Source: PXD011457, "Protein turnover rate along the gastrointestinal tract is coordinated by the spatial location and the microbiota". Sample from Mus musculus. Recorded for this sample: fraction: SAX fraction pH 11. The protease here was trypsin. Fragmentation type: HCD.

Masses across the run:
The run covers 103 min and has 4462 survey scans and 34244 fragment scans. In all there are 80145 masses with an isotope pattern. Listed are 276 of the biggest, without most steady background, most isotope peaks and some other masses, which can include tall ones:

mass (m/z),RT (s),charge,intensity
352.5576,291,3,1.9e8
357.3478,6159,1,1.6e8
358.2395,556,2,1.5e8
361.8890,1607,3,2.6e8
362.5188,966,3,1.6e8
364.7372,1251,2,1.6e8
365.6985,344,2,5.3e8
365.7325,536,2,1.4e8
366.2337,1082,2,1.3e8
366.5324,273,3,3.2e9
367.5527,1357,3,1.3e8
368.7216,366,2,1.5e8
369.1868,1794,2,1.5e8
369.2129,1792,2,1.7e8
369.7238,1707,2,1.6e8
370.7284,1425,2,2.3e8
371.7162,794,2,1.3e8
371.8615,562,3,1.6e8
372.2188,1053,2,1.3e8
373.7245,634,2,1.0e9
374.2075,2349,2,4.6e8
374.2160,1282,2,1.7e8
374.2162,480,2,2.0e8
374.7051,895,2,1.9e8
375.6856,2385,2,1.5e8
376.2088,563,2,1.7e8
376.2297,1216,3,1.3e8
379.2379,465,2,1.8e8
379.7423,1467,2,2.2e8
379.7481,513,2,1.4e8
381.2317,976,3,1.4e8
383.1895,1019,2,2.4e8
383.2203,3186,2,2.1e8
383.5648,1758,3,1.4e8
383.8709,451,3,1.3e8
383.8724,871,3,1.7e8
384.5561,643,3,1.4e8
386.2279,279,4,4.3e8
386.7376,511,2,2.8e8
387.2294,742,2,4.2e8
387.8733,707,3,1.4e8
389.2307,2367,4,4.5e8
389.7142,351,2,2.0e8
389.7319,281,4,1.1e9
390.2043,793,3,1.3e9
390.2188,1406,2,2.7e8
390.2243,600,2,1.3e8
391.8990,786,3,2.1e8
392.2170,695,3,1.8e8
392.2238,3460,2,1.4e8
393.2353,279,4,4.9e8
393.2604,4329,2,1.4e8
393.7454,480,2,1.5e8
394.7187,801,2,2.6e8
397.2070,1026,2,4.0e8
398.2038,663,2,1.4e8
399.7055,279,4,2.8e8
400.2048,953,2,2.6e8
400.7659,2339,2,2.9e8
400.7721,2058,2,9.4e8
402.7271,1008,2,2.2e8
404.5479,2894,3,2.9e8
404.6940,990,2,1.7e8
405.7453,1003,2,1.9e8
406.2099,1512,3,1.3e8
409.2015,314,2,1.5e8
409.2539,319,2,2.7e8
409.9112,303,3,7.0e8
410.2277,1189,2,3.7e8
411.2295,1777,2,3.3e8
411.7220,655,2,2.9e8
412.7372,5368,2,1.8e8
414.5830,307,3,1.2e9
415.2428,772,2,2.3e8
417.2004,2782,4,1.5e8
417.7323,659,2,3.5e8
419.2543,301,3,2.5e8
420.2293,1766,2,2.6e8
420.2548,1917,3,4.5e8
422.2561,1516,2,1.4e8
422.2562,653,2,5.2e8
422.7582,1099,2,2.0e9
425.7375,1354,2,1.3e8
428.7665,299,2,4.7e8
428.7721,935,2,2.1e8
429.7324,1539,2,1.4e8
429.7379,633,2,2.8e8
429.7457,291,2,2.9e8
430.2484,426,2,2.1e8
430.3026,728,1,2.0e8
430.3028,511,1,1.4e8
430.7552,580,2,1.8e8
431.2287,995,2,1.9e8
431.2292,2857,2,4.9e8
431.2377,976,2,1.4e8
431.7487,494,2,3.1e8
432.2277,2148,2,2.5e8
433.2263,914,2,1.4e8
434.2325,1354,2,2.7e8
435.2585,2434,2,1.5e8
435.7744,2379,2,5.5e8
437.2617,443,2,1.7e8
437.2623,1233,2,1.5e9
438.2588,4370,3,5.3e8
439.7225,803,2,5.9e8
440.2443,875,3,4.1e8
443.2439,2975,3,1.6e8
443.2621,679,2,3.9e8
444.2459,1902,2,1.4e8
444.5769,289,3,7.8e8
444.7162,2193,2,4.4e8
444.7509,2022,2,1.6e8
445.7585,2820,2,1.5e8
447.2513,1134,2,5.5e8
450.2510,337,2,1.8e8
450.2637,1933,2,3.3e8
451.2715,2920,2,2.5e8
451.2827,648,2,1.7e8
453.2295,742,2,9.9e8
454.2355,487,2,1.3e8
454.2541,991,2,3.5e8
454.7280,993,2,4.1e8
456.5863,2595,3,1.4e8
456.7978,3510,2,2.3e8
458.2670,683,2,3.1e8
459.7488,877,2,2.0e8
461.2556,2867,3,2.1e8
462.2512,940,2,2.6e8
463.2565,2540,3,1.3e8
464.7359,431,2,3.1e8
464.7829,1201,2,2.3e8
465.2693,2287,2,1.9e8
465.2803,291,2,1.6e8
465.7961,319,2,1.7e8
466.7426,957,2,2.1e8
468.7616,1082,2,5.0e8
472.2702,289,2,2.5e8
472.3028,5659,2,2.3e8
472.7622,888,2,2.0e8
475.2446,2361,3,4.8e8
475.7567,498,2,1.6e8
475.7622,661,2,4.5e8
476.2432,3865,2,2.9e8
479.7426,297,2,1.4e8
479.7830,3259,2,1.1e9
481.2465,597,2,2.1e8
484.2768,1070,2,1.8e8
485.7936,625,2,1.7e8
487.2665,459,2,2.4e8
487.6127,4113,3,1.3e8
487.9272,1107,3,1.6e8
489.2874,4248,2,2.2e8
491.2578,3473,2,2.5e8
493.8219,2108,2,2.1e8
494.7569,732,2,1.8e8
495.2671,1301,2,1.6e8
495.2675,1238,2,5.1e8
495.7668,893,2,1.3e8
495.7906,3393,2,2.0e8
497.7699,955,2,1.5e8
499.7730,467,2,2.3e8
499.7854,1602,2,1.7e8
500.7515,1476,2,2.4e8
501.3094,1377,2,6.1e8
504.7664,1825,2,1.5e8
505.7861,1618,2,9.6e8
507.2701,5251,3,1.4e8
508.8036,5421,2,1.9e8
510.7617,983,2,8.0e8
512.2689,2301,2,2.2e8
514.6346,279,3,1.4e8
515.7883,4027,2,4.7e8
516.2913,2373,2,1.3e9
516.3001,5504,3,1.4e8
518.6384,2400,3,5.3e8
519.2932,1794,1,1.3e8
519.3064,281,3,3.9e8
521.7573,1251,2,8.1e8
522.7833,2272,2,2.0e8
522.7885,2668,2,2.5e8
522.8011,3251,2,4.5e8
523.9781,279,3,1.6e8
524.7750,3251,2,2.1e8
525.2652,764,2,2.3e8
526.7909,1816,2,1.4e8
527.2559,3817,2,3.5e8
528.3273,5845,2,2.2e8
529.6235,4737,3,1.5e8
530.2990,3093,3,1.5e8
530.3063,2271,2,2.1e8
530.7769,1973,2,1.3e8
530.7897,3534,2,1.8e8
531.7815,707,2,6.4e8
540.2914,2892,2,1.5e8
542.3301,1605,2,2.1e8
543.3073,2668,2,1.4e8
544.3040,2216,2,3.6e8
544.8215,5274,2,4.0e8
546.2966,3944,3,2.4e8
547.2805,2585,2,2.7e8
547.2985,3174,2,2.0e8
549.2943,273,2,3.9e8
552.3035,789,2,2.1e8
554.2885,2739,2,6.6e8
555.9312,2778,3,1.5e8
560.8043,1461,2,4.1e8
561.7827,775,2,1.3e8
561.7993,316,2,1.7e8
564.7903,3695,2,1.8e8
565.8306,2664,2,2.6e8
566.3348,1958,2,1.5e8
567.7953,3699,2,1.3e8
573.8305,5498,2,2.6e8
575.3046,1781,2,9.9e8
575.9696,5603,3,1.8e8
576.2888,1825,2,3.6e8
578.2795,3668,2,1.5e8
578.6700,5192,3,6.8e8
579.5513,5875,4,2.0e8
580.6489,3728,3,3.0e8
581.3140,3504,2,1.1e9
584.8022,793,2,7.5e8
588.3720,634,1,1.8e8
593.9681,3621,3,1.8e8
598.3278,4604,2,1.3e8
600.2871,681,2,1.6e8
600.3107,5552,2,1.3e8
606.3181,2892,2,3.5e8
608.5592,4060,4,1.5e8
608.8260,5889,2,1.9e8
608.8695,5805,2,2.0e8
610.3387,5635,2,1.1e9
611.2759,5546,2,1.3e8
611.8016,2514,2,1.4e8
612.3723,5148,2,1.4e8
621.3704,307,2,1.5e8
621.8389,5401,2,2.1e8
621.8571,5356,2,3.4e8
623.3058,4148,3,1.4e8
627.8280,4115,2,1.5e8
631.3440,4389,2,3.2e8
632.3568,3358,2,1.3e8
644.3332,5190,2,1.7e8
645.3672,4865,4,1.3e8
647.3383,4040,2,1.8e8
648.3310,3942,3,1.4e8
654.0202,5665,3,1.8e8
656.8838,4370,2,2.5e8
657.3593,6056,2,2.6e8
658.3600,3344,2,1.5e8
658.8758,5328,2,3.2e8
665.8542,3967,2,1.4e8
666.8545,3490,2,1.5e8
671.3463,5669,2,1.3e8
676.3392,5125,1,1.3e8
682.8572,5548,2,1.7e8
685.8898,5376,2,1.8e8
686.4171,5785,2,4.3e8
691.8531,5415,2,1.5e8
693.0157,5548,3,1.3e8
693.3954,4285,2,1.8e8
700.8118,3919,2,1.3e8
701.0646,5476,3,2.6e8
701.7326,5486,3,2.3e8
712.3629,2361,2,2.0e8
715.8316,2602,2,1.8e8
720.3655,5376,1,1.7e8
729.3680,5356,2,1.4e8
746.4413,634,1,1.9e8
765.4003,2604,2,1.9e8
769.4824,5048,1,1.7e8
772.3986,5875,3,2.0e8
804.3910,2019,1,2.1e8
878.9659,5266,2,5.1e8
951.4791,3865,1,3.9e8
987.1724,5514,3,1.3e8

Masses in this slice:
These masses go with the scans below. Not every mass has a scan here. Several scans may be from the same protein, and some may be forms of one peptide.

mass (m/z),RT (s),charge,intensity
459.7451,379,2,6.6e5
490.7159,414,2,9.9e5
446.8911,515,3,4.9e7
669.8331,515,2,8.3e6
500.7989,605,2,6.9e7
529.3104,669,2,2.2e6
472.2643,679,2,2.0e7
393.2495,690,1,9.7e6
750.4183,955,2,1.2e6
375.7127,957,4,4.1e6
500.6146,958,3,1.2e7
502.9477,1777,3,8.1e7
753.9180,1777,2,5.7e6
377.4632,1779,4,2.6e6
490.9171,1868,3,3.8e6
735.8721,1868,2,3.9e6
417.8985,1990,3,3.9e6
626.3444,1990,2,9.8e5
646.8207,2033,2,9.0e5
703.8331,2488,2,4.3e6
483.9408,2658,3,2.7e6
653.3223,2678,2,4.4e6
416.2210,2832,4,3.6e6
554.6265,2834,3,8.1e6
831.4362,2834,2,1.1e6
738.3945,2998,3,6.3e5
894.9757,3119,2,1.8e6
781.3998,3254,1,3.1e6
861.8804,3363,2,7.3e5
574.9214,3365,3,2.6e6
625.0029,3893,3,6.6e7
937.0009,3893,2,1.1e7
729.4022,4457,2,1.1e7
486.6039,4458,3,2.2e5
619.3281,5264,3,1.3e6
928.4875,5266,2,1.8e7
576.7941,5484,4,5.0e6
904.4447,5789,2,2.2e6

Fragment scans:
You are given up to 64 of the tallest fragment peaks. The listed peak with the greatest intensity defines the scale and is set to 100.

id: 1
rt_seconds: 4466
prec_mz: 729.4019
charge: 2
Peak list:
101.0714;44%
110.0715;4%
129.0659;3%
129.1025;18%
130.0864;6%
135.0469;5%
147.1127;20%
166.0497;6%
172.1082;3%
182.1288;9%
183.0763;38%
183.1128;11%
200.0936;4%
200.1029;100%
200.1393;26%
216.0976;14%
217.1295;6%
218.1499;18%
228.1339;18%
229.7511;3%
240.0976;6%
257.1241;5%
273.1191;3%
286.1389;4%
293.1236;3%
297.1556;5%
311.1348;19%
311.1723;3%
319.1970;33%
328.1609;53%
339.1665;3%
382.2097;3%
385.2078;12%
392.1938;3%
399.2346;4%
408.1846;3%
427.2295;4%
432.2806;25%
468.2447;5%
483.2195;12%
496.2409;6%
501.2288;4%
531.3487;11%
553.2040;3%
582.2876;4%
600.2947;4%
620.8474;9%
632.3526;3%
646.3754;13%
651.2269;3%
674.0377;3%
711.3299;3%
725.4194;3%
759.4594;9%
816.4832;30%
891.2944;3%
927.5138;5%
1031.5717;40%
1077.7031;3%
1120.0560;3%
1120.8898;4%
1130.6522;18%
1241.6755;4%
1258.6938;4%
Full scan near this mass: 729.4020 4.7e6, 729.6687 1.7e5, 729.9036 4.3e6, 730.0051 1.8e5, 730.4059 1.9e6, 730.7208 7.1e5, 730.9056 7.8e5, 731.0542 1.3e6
Likeliest peptide: AQQVSQGLDVLTAK (99%)
Source protein: Vinculin (Vcl, Q64727)
Identified fragments: 101.0714 immonium Q, 129.1025 y1-H2O, 130.0864 y1-NH3, 147.1127 y1, 172.1082 a2, 183.0763 b2-NH3, 200.1029 b2, 200.1393 y2-H2O, 216.0976 internal SQ, 218.1499 y2, 228.1339 internal QV, 257.1241 internal QQ, 273.1191 internal SQG, 286.1389 internal GLD, 311.1348 b3-NH3, 319.1970 y3, 328.1609 b3, 385.2078 internal GLDV, 399.2346 a4, 427.2295 b4, 432.2806 y4, 531.3487 y5, 620.8474 y12-H2O++, 646.3754 y6, 759.4594 y7, 816.4832 y8, 927.5138 y9-NH3, 1031.5717 y10, 1241.6755 y12-NH3, 1258.6938 y12

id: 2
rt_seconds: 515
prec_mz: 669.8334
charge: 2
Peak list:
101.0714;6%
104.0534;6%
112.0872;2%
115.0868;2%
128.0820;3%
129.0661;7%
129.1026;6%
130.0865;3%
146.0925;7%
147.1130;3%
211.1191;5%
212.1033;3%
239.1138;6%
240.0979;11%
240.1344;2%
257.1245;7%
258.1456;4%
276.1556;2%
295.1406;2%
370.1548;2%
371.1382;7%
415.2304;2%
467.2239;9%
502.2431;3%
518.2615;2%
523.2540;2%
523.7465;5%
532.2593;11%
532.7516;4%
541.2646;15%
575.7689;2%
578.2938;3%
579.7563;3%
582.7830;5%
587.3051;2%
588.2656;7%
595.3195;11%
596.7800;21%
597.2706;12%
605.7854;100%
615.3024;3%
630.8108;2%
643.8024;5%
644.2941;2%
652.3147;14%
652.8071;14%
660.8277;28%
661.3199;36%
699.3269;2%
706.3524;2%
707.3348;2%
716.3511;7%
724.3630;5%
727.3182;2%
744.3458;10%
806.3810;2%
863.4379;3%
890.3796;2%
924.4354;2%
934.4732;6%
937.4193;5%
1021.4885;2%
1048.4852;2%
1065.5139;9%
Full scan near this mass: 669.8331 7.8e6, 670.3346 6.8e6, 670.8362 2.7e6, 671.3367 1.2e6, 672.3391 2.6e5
Likeliest peptide: QQMAREYREK (99%)
Source protein: 14-3-3 protein zeta/delta (Ywhaz, P63101)
Identified fragments: 101.0714 a1, 104.0534 immonium M, 112.0872 immonium R-NH3, 129.1026 y1-H2O, 130.0865 y1-NH3, 147.1130 y1, 239.1138 b2-H2O, 240.0979 b2-NH3, 257.1245 b2, 258.1456 y2-H2O, 276.1556 y2, 370.1548 b3-H2O, 371.1382 b3-NH3, 415.2304 y3-NH3, 523.2540 b8-H2O++, 523.7465 b8-NH3++, 532.2593 b8++, 578.2938 y4-NH3, 587.3051 a5, 588.2656 b9-NH3++, 595.3195 y4, 596.7800 b9++, 615.3024 b5, 660.8277 precursor-H2O++, 661.3199 precursor-NH3++, 706.3524 y5-H2O, 707.3348 y5-NH3, 716.3511 a6, 724.3630 y5, 727.3182 b6-NH3, 744.3458 b6, 863.4379 y6-NH3, 890.3796 b7-NH3, 934.4732 y7-NH3, 1065.5139 y8-NH3

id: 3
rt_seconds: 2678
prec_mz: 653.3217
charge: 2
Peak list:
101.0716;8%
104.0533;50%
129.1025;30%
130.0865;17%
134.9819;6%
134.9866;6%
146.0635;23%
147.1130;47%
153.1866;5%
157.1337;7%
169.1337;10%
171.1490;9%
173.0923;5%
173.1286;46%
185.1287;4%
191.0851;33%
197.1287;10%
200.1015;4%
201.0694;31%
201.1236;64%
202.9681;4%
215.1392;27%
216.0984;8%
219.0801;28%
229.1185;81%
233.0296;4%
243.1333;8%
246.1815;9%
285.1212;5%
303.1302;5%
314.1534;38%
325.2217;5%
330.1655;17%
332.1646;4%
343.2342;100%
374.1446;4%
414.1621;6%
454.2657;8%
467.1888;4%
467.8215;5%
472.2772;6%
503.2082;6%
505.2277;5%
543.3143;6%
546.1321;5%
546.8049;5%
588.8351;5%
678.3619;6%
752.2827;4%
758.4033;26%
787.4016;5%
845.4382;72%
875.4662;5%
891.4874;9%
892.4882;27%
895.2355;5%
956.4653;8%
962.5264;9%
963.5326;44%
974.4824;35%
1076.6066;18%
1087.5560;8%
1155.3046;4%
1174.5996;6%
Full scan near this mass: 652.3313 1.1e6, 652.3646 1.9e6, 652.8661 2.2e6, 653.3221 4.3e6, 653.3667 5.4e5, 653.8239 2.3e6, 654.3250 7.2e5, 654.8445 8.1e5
Likeliest peptide: MSLESSQAEPVK (99%)
Source protein: Proliferation marker protein Ki-67 (Mki67, E9PVX6)
Identified fragments: 101.0716 immonium Q, 104.0533 immonium M, 129.1025 y1-H2O, 130.0865 y1-NH3, 147.1130 y1, 169.1337 internal PV-CO, 173.1286 internal SL-CO, 191.0851 a2, 197.1287 internal PV, 200.1015 internal QA, 201.0694 b2-H2O, 201.1236 internal SL, 215.1392 internal LE-CO, 216.0984 internal SQ, 219.0801 b2, 243.1333 internal LE, 246.1815 y2, 285.1212 internal SSQ-H2O, 303.1302 internal SSQ, 314.1534 b3-H2O, 325.2217 y3-H2O, 330.1655 internal SLE, 332.1646 b3, 343.2342 y3, 454.2657 y4-H2O, 472.2772 y4, 543.3143 y5, 758.4033 y7, 845.4382 y8, 956.4653 y9-H2O, 974.4824 y9, 1087.5560 y10, 1174.5996 y11

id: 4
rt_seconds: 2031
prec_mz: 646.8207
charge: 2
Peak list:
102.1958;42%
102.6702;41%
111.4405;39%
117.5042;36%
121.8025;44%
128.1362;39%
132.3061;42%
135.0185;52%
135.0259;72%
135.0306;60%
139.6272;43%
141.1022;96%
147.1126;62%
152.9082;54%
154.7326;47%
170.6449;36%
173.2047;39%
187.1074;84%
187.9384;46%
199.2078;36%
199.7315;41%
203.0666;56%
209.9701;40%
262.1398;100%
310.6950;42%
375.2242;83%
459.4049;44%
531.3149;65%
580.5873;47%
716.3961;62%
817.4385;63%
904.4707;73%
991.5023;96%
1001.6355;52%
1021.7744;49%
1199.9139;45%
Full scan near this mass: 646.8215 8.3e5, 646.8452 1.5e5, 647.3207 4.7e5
Likeliest peptide: SDVSSTGQGVIDK (99%)
Source protein: Nuclear receptor coactivator 2 (Ncoa2, Q61026)
Identified fragments: 147.1126 y1, 203.0666 b2, 262.1398 y2, 375.2242 y3, 531.3149 y5, 716.3961 y7, 817.4385 y8, 904.4707 y9, 991.5023 y10

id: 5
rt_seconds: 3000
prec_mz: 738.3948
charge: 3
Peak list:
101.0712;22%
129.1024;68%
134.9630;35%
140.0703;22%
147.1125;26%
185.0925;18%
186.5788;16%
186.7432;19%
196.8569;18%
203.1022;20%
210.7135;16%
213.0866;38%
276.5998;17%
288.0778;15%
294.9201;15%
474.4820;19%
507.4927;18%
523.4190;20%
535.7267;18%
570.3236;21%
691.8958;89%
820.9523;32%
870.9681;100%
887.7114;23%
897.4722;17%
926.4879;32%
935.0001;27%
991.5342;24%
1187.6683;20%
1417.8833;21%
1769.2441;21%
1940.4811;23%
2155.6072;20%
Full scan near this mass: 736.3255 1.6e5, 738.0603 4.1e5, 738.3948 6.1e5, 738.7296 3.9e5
Likeliest peptide: ETLQTAADGTRLTRQPQTPK with an M+1 precursor (90%)
Source protein: Proliferation marker protein Ki-67 (Mki67, E9PVX6)
Identified fragments: 101.0712 immonium Q, 129.1024 y1-H2O, 147.1125 y1, 203.1022 a2, 213.0866 b2-H2O, 570.3236 y5, 691.8958 y12++, 870.9681 y16++, 926.4879 y17-NH3++, 935.0001 y17++, 991.5342 y18++

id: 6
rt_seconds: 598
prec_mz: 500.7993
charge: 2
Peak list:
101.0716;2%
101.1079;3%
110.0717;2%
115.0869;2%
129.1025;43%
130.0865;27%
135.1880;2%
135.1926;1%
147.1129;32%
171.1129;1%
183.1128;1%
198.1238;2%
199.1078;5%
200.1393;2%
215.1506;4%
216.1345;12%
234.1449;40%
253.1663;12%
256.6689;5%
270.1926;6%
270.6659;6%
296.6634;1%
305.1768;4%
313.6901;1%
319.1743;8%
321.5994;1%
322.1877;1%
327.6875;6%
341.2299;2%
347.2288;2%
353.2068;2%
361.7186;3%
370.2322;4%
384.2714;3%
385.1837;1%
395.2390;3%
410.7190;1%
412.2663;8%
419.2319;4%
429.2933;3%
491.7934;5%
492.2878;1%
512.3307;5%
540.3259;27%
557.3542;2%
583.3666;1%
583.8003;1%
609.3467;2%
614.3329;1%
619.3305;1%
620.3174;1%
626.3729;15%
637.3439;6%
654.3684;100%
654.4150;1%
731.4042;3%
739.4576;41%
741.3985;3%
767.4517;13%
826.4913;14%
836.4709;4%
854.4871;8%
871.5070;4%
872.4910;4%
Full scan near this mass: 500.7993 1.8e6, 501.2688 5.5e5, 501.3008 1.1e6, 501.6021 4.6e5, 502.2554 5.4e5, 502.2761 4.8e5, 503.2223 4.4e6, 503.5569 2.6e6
Likeliest peptide: IRAAQNISK (99%)
Source protein: Prohibitin-2 (Phb2, O35129)
Identified fragments: 101.0716 immonium Q, 101.1079 immonium K, 129.1025 y1-H2O, 130.0865 y1-NH3, 147.1129 y1, 198.1238 b4-NH3++, 216.1345 y2-H2O, 234.1449 y2, 253.1663 b2-NH3, 270.1926 b2, 270.6659 b5++, 319.1743 b6-NH3++, 327.6875 b6++, 341.2299 b3, 347.2288 y3, 384.2714 a4, 385.1837 internal AAQN, 395.2390 b4-NH3, 412.2663 b4, 419.2319 b8-NH3++, 491.7934 precursor-H2O++, 492.2878 precursor-NH3++, 512.3307 a5, 540.3259 b5, 626.3729 a6, 637.3439 b6-NH3, 654.3684 b6, 731.4042 y7, 739.4576 a7, 767.4517 b7, 826.4913 a8, 836.4709 b8-H2O, 854.4871 b8

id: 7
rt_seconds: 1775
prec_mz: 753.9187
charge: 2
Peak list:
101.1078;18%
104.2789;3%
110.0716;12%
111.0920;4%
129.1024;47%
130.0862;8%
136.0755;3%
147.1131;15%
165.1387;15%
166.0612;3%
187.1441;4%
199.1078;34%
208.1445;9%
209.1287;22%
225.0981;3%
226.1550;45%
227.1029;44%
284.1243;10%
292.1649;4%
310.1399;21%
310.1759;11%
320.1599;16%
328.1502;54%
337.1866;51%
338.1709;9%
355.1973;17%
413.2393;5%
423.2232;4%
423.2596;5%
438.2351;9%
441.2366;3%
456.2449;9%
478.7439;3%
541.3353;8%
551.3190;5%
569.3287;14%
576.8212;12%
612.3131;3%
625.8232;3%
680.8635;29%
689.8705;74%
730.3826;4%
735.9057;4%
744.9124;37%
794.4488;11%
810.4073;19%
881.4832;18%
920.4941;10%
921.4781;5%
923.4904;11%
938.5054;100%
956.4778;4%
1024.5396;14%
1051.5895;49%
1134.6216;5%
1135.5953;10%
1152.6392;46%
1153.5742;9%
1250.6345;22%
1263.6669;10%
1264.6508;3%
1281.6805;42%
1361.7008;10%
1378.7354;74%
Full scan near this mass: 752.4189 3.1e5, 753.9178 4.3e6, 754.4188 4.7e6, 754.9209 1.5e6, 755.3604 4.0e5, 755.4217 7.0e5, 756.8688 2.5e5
Likeliest peptide: KPETLGSNTRLYK (99%)
Source protein: UDP-glucuronosyltransferase (Ugt2b34, Q8K154)
Identified fragments: 101.1078 a1, 129.1024 y1-H2O, 130.0862 y1-NH3, 136.0755 immonium Y, 147.1131 y1, 199.1078 internal PE-CO, 208.1445 b2-H2O, 209.1287 b2-NH3, 226.1550 b2, 227.1029 internal PE, 292.1649 y2-H2O, 310.1399 internal PET-H2O, 310.1759 y2, 328.1502 internal PET, 337.1866 b3-H2O, 338.1709 b3-NH3, 355.1973 b3, 423.2596 y3, 438.2351 b4-H2O, 441.2366 internal PETL, 456.2449 b4, 541.3353 a5, 551.3190 b5-H2O, 569.3287 b5, 576.8212 y10++, 680.8635 b12++, 689.8705 y12++, 744.9124 precursor-H2O++, 794.4488 y6, 881.4832 y7, 920.4941 y8-H2O, 921.4781 y8-NH3, 938.5054 y8, 1051.5895 y9, 1134.6216 y10-H2O, 1152.6392 y10, 1263.6669 y11-H2O, 1264.6508 y11-NH3, 1281.6805 y11, 1361.7008 y12-NH3, 1378.7354 y12

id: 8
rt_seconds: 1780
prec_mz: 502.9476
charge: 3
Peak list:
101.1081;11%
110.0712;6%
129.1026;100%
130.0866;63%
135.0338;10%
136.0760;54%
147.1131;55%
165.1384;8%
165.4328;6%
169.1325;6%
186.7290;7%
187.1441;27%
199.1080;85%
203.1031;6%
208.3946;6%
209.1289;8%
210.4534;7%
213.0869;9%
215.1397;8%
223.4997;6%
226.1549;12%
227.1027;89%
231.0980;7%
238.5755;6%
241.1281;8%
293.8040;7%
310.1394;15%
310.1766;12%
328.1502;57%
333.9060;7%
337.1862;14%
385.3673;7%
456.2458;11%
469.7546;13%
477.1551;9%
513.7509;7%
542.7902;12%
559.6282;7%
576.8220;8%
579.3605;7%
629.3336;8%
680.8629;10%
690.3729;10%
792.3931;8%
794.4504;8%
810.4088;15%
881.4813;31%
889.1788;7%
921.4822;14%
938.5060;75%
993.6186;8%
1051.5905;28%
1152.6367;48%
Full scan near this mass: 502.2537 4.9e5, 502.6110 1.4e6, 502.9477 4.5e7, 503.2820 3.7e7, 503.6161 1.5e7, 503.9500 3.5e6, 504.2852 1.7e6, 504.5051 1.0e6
The same neutral mass as scan 7, at another charge and at about the same time. The peaks in common include scan 7's y1, y2, y6, y7, y8, y9, y10 and y10++.
Likeliest peptide: KPETLGSNTRLYK (99%)
Source protein: UDP-glucuronosyltransferase (Ugt2b34, Q8K154)
Identified fragments: 101.1081 a1, 129.1026 y1-H2O, 130.0866 y1-NH3, 136.0760 immonium Y, 147.1131 y1, 187.1441 internal TL-CO, 199.1080 internal PE-CO, 203.1031 internal ET-CO, 209.1289 b2-NH3, 213.0869 internal ET-H2O, 215.1397 internal TL, 226.1549 b2, 227.1027 internal PE, 231.0980 internal ET, 310.1394 internal PET-H2O, 310.1766 y2, 328.1502 internal PET, 337.1862 b3-H2O, 456.2458 b4, 469.7546 y8++, 542.7902 b10++, 576.8220 y10++, 579.3605 y4, 680.8629 b12++, 794.4504 y6, 881.4813 y7, 921.4822 y8-NH3, 938.5060 y8, 1051.5905 y9, 1152.6367 y10

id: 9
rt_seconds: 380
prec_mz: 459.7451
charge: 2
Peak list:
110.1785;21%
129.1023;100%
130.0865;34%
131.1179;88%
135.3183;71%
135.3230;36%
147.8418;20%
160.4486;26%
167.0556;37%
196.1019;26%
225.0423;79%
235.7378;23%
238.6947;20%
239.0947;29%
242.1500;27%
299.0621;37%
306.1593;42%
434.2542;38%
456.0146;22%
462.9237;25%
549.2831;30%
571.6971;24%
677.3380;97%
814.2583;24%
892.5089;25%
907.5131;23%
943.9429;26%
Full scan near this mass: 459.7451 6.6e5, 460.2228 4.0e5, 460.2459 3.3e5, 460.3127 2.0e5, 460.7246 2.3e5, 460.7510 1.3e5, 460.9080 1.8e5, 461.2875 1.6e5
Likeliest peptide: LQQDMRK (95%)
Source protein: RNA-binding protein 27 (Rbm27, Q5SFM8)
Identified fragments: 129.1023 y1-H2O, 130.0865 y1-NH3, 242.1500 b2, 434.2542 y3, 549.2831 y4, 677.3380 y5

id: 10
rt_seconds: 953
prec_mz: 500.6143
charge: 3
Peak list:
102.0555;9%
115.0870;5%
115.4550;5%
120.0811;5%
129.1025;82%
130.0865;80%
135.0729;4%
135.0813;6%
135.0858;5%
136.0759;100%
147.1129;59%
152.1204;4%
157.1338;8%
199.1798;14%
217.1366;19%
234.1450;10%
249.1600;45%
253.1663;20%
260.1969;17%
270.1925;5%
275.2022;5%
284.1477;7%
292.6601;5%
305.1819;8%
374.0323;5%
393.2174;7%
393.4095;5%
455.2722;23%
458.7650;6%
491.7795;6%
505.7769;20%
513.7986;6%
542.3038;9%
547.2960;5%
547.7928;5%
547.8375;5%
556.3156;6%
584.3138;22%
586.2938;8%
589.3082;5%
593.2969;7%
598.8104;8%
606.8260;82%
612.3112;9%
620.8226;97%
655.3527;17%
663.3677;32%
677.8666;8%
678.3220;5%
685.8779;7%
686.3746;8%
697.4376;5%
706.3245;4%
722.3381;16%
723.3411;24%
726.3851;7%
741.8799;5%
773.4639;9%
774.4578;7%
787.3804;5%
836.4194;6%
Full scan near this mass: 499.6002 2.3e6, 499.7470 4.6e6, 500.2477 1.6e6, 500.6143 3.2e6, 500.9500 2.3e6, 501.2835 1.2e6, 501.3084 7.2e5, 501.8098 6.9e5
Likeliest peptide: LRGQEAAQRTELK (99%)
Source protein: Nuclear mitotic apparatus protein 1 (Numa1, E9Q7G0)
Identified fragments: 102.0555 immonium E, 129.1025 y1-H2O, 130.0865 y1-NH3, 147.1129 y1, 253.1663 b2-NH3, 260.1969 y2, 270.1925 b2, 284.1477 b5-NH3++, 292.6601 b5++, 455.2722 b4, 458.7650 y8++, 505.7769 b9++, 547.2960 b10-H2O++, 547.7928 b10-NH3++, 584.3138 b5, 606.8260 y11-H2O++, 612.3112 b11-NH3++, 620.8226 b11++, 655.3527 b6, 726.3851 b7

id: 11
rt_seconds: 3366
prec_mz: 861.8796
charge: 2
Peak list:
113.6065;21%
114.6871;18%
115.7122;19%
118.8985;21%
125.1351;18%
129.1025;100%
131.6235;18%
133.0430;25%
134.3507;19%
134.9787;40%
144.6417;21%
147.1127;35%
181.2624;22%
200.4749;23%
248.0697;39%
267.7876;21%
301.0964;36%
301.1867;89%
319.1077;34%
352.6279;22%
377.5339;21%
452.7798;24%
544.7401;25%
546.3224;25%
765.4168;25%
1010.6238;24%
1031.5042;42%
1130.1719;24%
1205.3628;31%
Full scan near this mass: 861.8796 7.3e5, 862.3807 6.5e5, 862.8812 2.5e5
Likeliest peptide: C[+57.0215]SAC[+57.0215]NVWRVC[+57.0215]EGPK (90%)
Source protein: Cold shock domain-containing protein E1 (Csde1, Q91W50)
Identified fragments: 129.1025 y1-H2O, 133.0430 a1, 147.1127 y1, 248.0697 b2, 301.0964 b3-H2O, 301.1867 y3, 319.1077 b3, 1031.5042 y8

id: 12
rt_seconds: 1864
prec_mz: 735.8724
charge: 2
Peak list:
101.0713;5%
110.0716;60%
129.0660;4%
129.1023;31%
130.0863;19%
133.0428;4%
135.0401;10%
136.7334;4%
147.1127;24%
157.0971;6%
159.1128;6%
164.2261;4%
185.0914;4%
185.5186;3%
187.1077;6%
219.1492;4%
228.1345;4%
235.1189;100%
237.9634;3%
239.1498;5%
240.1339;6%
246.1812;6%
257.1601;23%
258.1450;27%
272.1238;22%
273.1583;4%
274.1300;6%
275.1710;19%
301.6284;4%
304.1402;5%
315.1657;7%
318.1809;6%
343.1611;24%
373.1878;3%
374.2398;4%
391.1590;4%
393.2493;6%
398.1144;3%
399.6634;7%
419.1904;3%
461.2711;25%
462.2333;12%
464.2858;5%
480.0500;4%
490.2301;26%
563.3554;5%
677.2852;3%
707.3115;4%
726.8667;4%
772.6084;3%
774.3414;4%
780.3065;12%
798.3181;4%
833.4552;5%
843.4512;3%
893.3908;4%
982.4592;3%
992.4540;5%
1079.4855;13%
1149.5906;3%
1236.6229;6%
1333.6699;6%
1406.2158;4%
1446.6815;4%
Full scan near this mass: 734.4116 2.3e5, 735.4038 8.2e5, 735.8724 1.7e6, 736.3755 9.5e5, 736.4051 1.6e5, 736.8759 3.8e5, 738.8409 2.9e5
Likeliest peptide: HPSSTQC[+57.0215]LVSVQK (99%)
Source protein: Nuclear mitotic apparatus protein 1 (Numa1, E9Q7G0)
Identified fragments: 101.0713 immonium Q, 110.0716 immonium H, 129.1023 y1-H2O, 130.0863 y1-NH3, 133.0428 immonium C(cam), 147.1127 y1, 157.0971 internal PS-CO, 159.1128 internal VS-CO, 185.0914 internal PS, 187.1077 internal VS, 228.1345 internal VQ, 235.1189 b2, 257.1601 y2-H2O, 258.1450 y2-NH3, 272.1238 internal PSS, 275.1710 y2, 304.1402 b3-H2O, 315.1657 internal SVQ, 373.1878 internal C[+57.0215]LV, 374.2398 y3, 399.6634 b7++, 461.2711 y4, 726.8667 precursor-H2O++, 780.3065 b7-H2O, 798.3181 b7, 833.4552 y7, 893.3908 b8-H2O, 992.4540 b9-H2O, 1079.4855 b10-H2O, 1149.5906 y10, 1236.6229 y11, 1333.6699 y12

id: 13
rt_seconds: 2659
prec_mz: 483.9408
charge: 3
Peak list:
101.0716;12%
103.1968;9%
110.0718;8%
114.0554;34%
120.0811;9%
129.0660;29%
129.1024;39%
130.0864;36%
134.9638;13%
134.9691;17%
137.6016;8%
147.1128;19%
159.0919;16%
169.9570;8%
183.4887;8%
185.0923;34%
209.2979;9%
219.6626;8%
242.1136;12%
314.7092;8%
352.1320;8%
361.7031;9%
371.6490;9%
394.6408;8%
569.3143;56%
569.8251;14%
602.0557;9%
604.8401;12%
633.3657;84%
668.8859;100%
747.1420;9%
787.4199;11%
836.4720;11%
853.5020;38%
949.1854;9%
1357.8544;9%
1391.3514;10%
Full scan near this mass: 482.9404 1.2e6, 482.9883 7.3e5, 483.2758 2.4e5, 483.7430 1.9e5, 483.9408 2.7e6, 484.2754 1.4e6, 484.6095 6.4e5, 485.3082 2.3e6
Likeliest peptide: [+42.0106]-AAGAGARPAPRWVK (90%)
Source protein: Cholinephosphotransferase 1 (Chpt1, Q8C025)
Identified fragments: 101.0716 internal AG-CO, 114.0554 b1, 129.0660 internal AG, 129.1024 y1-H2O, 130.0864 y1-NH3, 147.1128 y1, 159.0919 immonium W, 185.0923 b2, 242.1136 b3, 633.3657 y12++, 668.8859 y13++, 836.4720 y7-NH3, 853.5020 y7

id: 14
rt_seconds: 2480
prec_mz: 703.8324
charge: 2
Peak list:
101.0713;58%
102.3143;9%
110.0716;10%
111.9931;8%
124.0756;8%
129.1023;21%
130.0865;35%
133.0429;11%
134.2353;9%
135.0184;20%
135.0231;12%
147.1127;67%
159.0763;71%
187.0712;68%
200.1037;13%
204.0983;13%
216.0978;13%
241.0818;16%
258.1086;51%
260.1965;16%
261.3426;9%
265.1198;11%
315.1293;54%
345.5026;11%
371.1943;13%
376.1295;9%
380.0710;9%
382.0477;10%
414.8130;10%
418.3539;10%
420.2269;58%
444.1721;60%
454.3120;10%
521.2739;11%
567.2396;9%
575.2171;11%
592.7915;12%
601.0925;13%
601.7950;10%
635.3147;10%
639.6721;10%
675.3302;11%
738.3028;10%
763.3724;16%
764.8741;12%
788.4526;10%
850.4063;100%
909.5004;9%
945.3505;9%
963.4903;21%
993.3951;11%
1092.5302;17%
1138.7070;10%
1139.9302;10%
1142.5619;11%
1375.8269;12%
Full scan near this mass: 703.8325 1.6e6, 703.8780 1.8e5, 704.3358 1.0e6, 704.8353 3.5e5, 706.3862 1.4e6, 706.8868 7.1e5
Likeliest peptide: DAQELSQNTC[+57.0215]IK (99%)
Source protein: Nucleolar RNA helicase 2 (Ddx21, Q9JIK5)
Identified fragments: 101.0713 immonium Q, 129.1023 y1-H2O, 130.0865 y1-NH3, 133.0429 immonium C(cam), 147.1127 y1, 159.0763 a2, 187.0712 b2, 200.1037 internal AQ, 216.0978 internal SQ, 258.1086 internal QE, 260.1965 y2, 315.1293 b3, 371.1943 internal QEL, 376.1295 internal NTC[+57.0215], 420.2269 y3, 444.1721 b4, 521.2739 y4, 601.7950 y10-H2O++, 635.3147 y5, 763.3724 y6, 850.4063 y7, 963.4903 y8, 1092.5302 y9

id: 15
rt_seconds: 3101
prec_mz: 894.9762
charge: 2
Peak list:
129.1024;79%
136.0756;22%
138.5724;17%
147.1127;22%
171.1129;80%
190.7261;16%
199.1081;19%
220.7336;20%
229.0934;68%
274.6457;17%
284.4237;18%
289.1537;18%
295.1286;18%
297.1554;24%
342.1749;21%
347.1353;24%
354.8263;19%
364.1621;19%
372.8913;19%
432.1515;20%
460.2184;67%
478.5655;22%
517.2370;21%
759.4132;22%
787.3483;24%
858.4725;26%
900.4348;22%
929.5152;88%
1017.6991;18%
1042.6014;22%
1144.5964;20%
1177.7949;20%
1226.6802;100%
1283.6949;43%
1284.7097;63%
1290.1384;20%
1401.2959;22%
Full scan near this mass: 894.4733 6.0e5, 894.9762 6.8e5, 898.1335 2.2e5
Likeliest peptide: LGGNYGPTVAVQREAQK with an M+1 precursor (99%)
Source protein: Branched-chain-amino-acid aminotransferase, mitochondrial (Bcat2, O35855)
Identified fragments: 129.1024 y1-H2O, 136.0756 immonium Y, 147.1127 y1, 171.1129 b2, 229.0934 internal GGN, 342.1749 b4, 759.4132 y6, 858.4725 y7, 929.5152 y8, 1226.6802 y11, 1283.6949 y12

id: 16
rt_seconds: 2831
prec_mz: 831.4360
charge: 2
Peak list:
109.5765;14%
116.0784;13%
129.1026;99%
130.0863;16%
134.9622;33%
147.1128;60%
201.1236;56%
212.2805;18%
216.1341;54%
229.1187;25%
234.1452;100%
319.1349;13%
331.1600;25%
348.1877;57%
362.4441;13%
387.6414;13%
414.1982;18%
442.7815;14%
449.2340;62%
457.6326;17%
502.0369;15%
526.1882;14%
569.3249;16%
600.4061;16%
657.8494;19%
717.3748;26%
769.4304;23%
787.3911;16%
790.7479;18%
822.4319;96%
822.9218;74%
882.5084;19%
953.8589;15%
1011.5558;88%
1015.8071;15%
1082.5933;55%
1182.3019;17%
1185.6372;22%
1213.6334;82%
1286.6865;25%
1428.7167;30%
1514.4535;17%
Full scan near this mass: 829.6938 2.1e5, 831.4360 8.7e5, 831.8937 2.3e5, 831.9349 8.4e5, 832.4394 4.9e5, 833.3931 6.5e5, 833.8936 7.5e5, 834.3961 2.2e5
Likeliest peptide: VENAARKLEAMTNSK (99%)
Source protein: Vinculin (Vcl, Q64727)
Identified fragments: 129.1026 y1-H2O, 130.0863 y1-NH3, 147.1128 y1, 201.1236 a2, 216.1341 y2-H2O, 229.1187 b2, 234.1452 y2, 331.1600 y3-NH3, 348.1877 y3, 414.1982 b4, 449.2340 y4, 657.8494 b12++, 717.3748 y13++, 769.4304 b7, 822.4319 precursor-H2O++, 822.9218 precursor-NH3++, 882.5084 b8, 1011.5558 b9, 1082.5933 b10, 1185.6372 a11, 1213.6334 b11, 1428.7167 b13

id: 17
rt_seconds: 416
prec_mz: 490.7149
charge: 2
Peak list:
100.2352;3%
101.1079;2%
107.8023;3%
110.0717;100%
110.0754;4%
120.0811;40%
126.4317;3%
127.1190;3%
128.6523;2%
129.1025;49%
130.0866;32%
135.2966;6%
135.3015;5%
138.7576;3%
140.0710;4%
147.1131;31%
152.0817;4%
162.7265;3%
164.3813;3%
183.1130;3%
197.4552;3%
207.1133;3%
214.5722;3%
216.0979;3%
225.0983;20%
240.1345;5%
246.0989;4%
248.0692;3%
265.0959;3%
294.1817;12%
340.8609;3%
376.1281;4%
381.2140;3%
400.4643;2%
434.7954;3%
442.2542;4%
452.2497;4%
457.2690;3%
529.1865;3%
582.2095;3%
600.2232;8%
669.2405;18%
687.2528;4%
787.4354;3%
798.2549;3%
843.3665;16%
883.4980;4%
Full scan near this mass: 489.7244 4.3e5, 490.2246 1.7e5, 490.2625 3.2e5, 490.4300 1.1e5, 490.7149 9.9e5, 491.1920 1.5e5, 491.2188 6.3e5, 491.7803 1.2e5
Likeliest peptide: HSC[+57.0215]SGASFK (99%)
Source protein: Mineralocorticoid receptor (Nr3c2, Q8VII8)
Identified fragments: 101.1079 immonium K, 110.0717 immonium H, 120.0811 immonium F, 129.1025 y1-H2O, 130.0866 y1-NH3, 147.1131 y1, 216.0979 internal SGA, 225.0983 b2, 248.0692 internal SC[+57.0215], 265.0959 b5++, 294.1817 y2, 376.1281 internal C[+57.0215]SGA, 381.2140 y3, 452.2497 y4, 529.1865 b5, 582.2095 b6-H2O, 600.2232 b6, 669.2405 b7-H2O, 687.2528 b7, 843.3665 y8

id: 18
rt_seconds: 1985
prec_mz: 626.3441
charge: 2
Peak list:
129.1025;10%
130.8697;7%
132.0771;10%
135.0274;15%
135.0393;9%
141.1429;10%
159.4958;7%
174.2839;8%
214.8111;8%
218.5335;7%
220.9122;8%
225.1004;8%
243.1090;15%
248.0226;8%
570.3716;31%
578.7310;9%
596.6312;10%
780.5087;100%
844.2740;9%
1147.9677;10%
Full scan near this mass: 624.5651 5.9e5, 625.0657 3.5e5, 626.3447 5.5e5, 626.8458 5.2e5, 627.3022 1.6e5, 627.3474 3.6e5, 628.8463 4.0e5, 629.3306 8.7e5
Likeliest peptide: NQNDPLPGRIK (90%)
Source protein: Cold shock domain-containing protein E1 (Csde1, Q91W50)
Identified fragments: 129.1025 y1-H2O, 225.1004 b2-H2O, 243.1090 b2, 570.3716 y5, 780.5087 y7

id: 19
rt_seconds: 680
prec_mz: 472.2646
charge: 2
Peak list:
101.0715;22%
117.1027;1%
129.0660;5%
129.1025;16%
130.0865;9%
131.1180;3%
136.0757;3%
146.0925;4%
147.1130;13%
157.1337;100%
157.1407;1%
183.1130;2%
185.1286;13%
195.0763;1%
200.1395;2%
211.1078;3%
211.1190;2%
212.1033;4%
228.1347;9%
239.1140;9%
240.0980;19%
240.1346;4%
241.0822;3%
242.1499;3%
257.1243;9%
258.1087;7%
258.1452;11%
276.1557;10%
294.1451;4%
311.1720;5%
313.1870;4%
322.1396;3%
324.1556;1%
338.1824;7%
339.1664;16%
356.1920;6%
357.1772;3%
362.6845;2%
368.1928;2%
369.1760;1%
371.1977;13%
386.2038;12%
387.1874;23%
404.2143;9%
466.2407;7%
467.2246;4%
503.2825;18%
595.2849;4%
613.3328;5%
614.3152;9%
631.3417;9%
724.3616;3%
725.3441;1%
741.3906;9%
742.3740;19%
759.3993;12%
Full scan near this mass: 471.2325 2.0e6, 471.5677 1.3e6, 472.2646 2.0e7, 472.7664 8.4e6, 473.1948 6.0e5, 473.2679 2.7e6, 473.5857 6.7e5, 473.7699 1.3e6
Likeliest peptide: AIQQVQEK (99%)
Source protein: Nuclear mitotic apparatus protein 1 (Numa1, E9Q7G0)
Identified fragments: 101.0715 immonium Q, 129.1025 y1-H2O, 130.0865 y1-NH3, 147.1130 y1, 157.1337 a2, 185.1286 b2, 200.1395 internal QV-CO, 228.1347 internal QV, 240.0980 internal QE-H2O, 242.1499 internal IQ, 257.1243 internal QQ, 258.1087 internal QE, 258.1452 y2-H2O, 276.1557 y2, 313.1870 b3, 339.1664 internal VQE-H2O, 356.1920 internal QQV, 357.1772 internal VQE, 371.1977 y6-H2O++, 386.2038 y3-H2O, 387.1874 y3-NH3, 404.2143 y3, 503.2825 y4, 613.3328 y5-H2O, 614.3152 y5-NH3, 631.3417 y5, 741.3906 y6-H2O, 742.3740 y6-NH3, 759.3993 y6

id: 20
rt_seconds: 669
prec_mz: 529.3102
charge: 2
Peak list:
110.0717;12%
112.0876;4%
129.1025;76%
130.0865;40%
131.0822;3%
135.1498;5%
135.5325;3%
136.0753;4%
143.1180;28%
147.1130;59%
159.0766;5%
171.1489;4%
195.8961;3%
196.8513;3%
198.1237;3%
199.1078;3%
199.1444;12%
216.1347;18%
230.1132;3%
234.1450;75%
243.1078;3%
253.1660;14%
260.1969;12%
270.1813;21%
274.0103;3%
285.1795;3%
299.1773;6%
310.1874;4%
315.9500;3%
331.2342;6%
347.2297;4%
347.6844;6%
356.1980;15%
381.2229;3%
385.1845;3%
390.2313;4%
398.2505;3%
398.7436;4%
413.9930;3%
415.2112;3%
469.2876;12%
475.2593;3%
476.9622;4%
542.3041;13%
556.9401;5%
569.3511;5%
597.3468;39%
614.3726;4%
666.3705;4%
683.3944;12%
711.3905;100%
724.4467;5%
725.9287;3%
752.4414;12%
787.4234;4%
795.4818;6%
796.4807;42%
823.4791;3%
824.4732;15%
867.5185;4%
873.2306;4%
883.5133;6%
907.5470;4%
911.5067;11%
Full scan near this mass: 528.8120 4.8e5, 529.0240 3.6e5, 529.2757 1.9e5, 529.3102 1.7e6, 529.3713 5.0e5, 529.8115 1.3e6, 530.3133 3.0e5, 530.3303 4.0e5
Against scan 6, the neutral mass is about 57.02 Da heavier. Shared peaks include that scan's y1, y2 and y3. Moved by the same mass, divided by the ion's charge: that scan's b3 to 398.2505, b4 to 469.2876, b5 to 597.3468, b5++ to 299.1773, b6 to 711.3905.
Likeliest peptide: [+57.0215]-IRAAQNISK (75%); alternatively another sequence or form (25%)
Source protein: Prohibitin-2 (Phb2, O35129), if the peptide is right
Identified fragments: 112.0876 immonium R-NH3, 129.1025 y1-H2O, 130.0865 y1-NH3, 143.1180 a1, 147.1130 y1, 216.1347 y2-H2O, 234.1450 y2, 243.1078 internal QN, 299.1773 b5++, 310.1874 b2-NH3, 347.2297 y3, 347.6844 b6-NH3++, 356.1980 b6++, 381.2229 b3-NH3, 385.1845 internal AAQN, 398.2505 b3, 469.2876 b4, 569.3511 a5, 597.3468 b5, 683.3944 a6, 711.3905 b6, 796.4807 a7, 824.4732 b7, 883.5133 a8, 911.5067 b8

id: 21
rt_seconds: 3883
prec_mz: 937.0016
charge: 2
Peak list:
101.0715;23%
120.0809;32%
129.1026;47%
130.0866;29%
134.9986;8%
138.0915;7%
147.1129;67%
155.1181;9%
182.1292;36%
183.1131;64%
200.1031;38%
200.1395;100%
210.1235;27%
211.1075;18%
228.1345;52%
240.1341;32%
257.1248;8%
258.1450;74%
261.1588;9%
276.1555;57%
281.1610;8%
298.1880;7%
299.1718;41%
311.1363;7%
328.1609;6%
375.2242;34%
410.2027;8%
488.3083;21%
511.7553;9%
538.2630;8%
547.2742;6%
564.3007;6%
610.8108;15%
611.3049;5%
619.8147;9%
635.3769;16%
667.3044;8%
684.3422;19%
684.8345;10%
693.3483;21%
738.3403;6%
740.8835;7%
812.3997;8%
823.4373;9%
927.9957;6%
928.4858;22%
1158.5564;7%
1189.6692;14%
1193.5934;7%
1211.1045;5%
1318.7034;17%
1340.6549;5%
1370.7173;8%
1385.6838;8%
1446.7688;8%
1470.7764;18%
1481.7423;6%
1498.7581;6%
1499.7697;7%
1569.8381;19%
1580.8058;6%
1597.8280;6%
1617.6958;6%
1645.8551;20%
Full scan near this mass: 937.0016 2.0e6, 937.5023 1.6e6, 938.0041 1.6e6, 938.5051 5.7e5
Likeliest peptide: QVAQQEAQRAQFLVEK (99%)
Source protein: Prohibitin-2 (Phb2, O35129)
Identified fragments: 101.0715 a1, 120.0809 immonium F, 129.1026 y1-H2O, 130.0866 y1-NH3, 147.1129 y1, 200.1031 internal AQ, 200.1395 a2, 210.1235 b2-H2O, 211.1075 b2-NH3, 228.1345 b2, 257.1248 internal QQ, 258.1450 y2-H2O, 261.1588 internal FL, 276.1555 y2, 281.1610 b3-H2O, 299.1718 b3, 328.1609 internal AQQ, 375.2242 y3, 410.2027 b4-NH3, 488.3083 y4, 511.7553 b9-NH3++, 538.2630 b5-NH3, 547.2742 b10-NH3++, 610.8108 b11-H2O++, 611.3049 b11-NH3++, 619.8147 b11++, 635.3769 y5, 667.3044 b6-NH3, 684.8345 b12-NH3++, 693.3483 b12++, 738.3403 b7-NH3, 740.8835 b13-H2O++, 823.4373 y14++, 927.9957 precursor-H2O++, 928.4858 precursor-NH3++, 1189.6692 y10, 1318.7034 y11, 1385.6838 b12, 1446.7688 y12, 1481.7423 b13-NH3, 1580.8058 b14-NH3, 1645.8551 y14

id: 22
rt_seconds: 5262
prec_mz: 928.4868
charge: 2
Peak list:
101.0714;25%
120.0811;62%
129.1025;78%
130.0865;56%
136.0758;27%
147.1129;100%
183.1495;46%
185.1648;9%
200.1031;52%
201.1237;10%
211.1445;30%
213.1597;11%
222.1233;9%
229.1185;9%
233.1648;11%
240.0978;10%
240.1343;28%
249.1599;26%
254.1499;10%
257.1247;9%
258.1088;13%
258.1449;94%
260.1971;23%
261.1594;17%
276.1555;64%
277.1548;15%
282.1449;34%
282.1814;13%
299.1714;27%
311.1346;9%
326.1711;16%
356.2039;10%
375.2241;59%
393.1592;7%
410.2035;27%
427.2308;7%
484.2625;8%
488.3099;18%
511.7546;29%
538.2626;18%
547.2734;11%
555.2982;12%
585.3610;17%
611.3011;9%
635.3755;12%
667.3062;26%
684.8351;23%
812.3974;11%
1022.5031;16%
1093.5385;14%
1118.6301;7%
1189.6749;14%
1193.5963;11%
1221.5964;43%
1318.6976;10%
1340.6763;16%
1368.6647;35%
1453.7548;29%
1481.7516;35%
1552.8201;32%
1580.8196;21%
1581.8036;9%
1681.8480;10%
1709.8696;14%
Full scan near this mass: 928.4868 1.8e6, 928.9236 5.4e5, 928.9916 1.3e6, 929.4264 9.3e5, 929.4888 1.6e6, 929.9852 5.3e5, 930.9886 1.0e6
Compared with scan 21, the neutral mass is about 17.03 Da lighter. Shared peaks include that scan's y1, y2, y3, y4, y5 and y10. Moved by the same mass, divided by the ion's charge: scan 21's b3 to 282.1449, b11++ to 611.3011, b12 to 1368.6647, b12++ to 684.8351.
Likeliest peptide: [-17.0265]-QVAQQEAQRAQFLVEK (99%)
Source protein: Prohibitin-2 (Phb2, O35129)
Identified fragments: 101.0714 immonium Q, 120.0811 immonium F, 129.1025 y1-H2O, 130.0865 y1-NH3, 147.1129 y1, 185.1648 internal LV-CO, 200.1031 internal AQ, 201.1237 internal VE-CO, 213.1597 internal LV, 229.1185 internal VE, 233.1648 internal FL-CO, 240.0978 internal QE-H2O, 254.1499 a3, 257.1247 internal QQ, 258.1088 internal QE, 258.1449 y2-H2O, 261.1594 internal FL, 276.1555 y2, 282.1449 b3, 299.1714 internal VAQ, 356.2039 internal AQR, 375.2241 y3, 410.2035 b4, 427.2308 internal VAQQ, 484.2625 internal QRAQ, 488.3099 y4, 511.7546 b9++, 538.2626 b5, 547.2734 b10++, 611.3011 b11++, 635.3755 y5, 667.3062 b6, 684.8351 b12++, 1022.5031 b9, 1093.5385 b10, 1118.6301 y9, 1189.6749 y10, 1193.5963 a11, 1221.5964 b11, 1340.6763 a12, 1368.6647 b12, 1453.7548 a13, 1481.7516 b13, 1552.8201 a14, 1580.8196 b14, 1709.8696 b15

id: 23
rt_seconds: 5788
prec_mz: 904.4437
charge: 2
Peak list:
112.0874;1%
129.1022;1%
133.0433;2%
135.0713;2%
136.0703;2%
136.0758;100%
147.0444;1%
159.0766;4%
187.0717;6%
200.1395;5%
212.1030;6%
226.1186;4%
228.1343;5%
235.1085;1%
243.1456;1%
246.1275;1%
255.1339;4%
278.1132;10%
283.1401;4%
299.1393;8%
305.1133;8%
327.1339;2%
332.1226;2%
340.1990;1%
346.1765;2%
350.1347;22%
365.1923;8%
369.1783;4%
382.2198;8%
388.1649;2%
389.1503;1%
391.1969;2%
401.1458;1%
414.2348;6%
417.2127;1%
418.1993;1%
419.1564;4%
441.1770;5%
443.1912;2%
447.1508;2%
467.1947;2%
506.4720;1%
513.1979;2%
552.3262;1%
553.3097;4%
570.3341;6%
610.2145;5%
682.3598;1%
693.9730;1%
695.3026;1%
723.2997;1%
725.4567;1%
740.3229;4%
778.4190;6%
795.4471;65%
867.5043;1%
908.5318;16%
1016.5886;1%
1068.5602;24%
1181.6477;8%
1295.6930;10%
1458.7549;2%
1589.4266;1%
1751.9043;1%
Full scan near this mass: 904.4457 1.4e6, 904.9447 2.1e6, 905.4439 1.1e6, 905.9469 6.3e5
Likeliest peptide: DAYYNLC[+57.0215]LPQRPNAL (99%)
Source protein: Ufm1-specific protease 2 (Ufsp2, Q99K23)
Identified fragments: 112.0874 immonium R-NH3, 133.0433 immonium C(cam), 136.0758 immonium Y, 159.0766 a2, 187.0717 b2, 200.1395 internal NL-CO, 212.1030 internal PN, 226.1186 internal PQ, 228.1343 internal NL, 235.1085 internal AY, 278.1132 internal YN, 283.1401 internal PNA, 299.1393 internal YY-CO, 327.1339 internal YY, 332.1226 b3-H2O, 350.1347 b3, 382.2198 internal PQR, 388.1649 internal NLC[+57.0215], 391.1969 internal YNL, 414.2348 y4, 441.1770 internal YYN, 513.1979 b4, 553.3097 y5-NH3, 570.3341 y5, 610.2145 b5-NH3, 723.2997 b6-NH3, 740.3229 b6, 778.4190 y7-NH3, 795.4471 y7, 908.5318 y8, 1068.5602 y9, 1181.6477 y10, 1295.6930 y11, 1458.7549 y12

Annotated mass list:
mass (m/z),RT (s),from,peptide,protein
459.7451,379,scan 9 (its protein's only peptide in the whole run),LQQDMRK,Rbm27 (rests on one peptide)
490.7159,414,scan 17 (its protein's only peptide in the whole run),HSC[+57.0215]SGASFK,Nr3c2 (rests on one peptide)
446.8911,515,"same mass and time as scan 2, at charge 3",QQMAREYREK,Ywhaz
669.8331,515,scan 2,QQMAREYREK,Ywhaz
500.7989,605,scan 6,IRAAQNISK,Phb2
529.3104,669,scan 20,[+57.0215]-IRAAQNISK (uncertain),"Phb2, if the peptide is right"
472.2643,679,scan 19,AIQQVQEK,Numa1
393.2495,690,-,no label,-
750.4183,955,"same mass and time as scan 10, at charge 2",LRGQEAAQRTELK,Numa1
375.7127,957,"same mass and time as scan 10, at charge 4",LRGQEAAQRTELK,Numa1
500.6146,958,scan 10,LRGQEAAQRTELK,Numa1
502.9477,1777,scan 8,KPETLGSNTRLYK,Ugt2b34
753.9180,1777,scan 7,KPETLGSNTRLYK,Ugt2b34
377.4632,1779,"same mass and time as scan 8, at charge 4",KPETLGSNTRLYK,Ugt2b34
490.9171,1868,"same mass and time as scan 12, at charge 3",HPSSTQC[+57.0215]LVSVQK,Numa1
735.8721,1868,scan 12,HPSSTQC[+57.0215]LVSVQK,Numa1
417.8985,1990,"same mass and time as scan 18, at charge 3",NQNDPLPGRIK,Csde1
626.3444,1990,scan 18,NQNDPLPGRIK,Csde1
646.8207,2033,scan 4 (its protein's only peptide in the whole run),SDVSSTGQGVIDK,Ncoa2 (rests on one peptide)
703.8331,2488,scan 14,DAQELSQNTC[+57.0215]IK,Ddx21
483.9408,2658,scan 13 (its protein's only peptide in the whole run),[+42.0106]-AAGAGARPAPRWVK,Chpt1 (rests on one peptide)
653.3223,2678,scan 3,MSLESSQAEPVK,Mki67
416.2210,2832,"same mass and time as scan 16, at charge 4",VENAARKLEAMTNSK,Vcl
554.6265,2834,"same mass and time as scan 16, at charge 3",VENAARKLEAMTNSK,Vcl
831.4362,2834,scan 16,VENAARKLEAMTNSK,Vcl
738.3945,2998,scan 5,ETLQTAADGTRLTRQPQTPK with an M+1 precursor,Mki67
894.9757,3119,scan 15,LGGNYGPTVAVQREAQK with an M+1 precursor,Bcat2
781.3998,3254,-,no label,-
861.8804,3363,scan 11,C[+57.0215]SAC[+57.0215]NVWRVC[+57.0215]EGPK,Csde1
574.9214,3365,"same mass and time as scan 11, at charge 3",C[+57.0215]SAC[+57.0215]NVWRVC[+57.0215]EGPK,Csde1
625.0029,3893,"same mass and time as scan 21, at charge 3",QVAQQEAQRAQFLVEK,Phb2
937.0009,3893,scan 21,QVAQQEAQRAQFLVEK,Phb2
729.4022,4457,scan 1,AQQVSQGLDVLTAK,Vcl
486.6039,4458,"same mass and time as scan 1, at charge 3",AQQVSQGLDVLTAK,Vcl
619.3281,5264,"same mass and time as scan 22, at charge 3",[-17.0265]-QVAQQEAQRAQFLVEK,Phb2
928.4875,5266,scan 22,[-17.0265]-QVAQQEAQRAQFLVEK,Phb2
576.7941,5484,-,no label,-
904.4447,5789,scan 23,DAYYNLC[+57.0215]LPQRPNAL,Ufsp2

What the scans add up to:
- Scans 1 and 16: 2 peptides of Vinculin (Vcl, Q64727). These scans cover residues 353-381 of its 1066 residues.
- Scans 3 and 5: 2 peptides of Proliferation marker protein Ki-67 (Mki67, E9PVX6). These scans cover residues 1351-1362 and 1647-1666 of its 3177 residues.
- Scans 6, 21 and 22: 2 peptides of Prohibitin-2 (Phb2, O35129). These scans cover residues 201-216 and 254-262 of its 299 residues. Scan 20 may belong here too.
- Scans 10, 12 and 19: 3 peptides of Nuclear mitotic apparatus protein 1 (Numa1, E9Q7G0). These scans cover residues 74-86, 871-878 and 1056-1068 of its 2094 residues.
- Scans 11 and 18: 2 peptides of Cold shock domain-containing protein E1 (Csde1, Q91W50). These scans cover residues 278-288 and 730-743 of its 798 residues.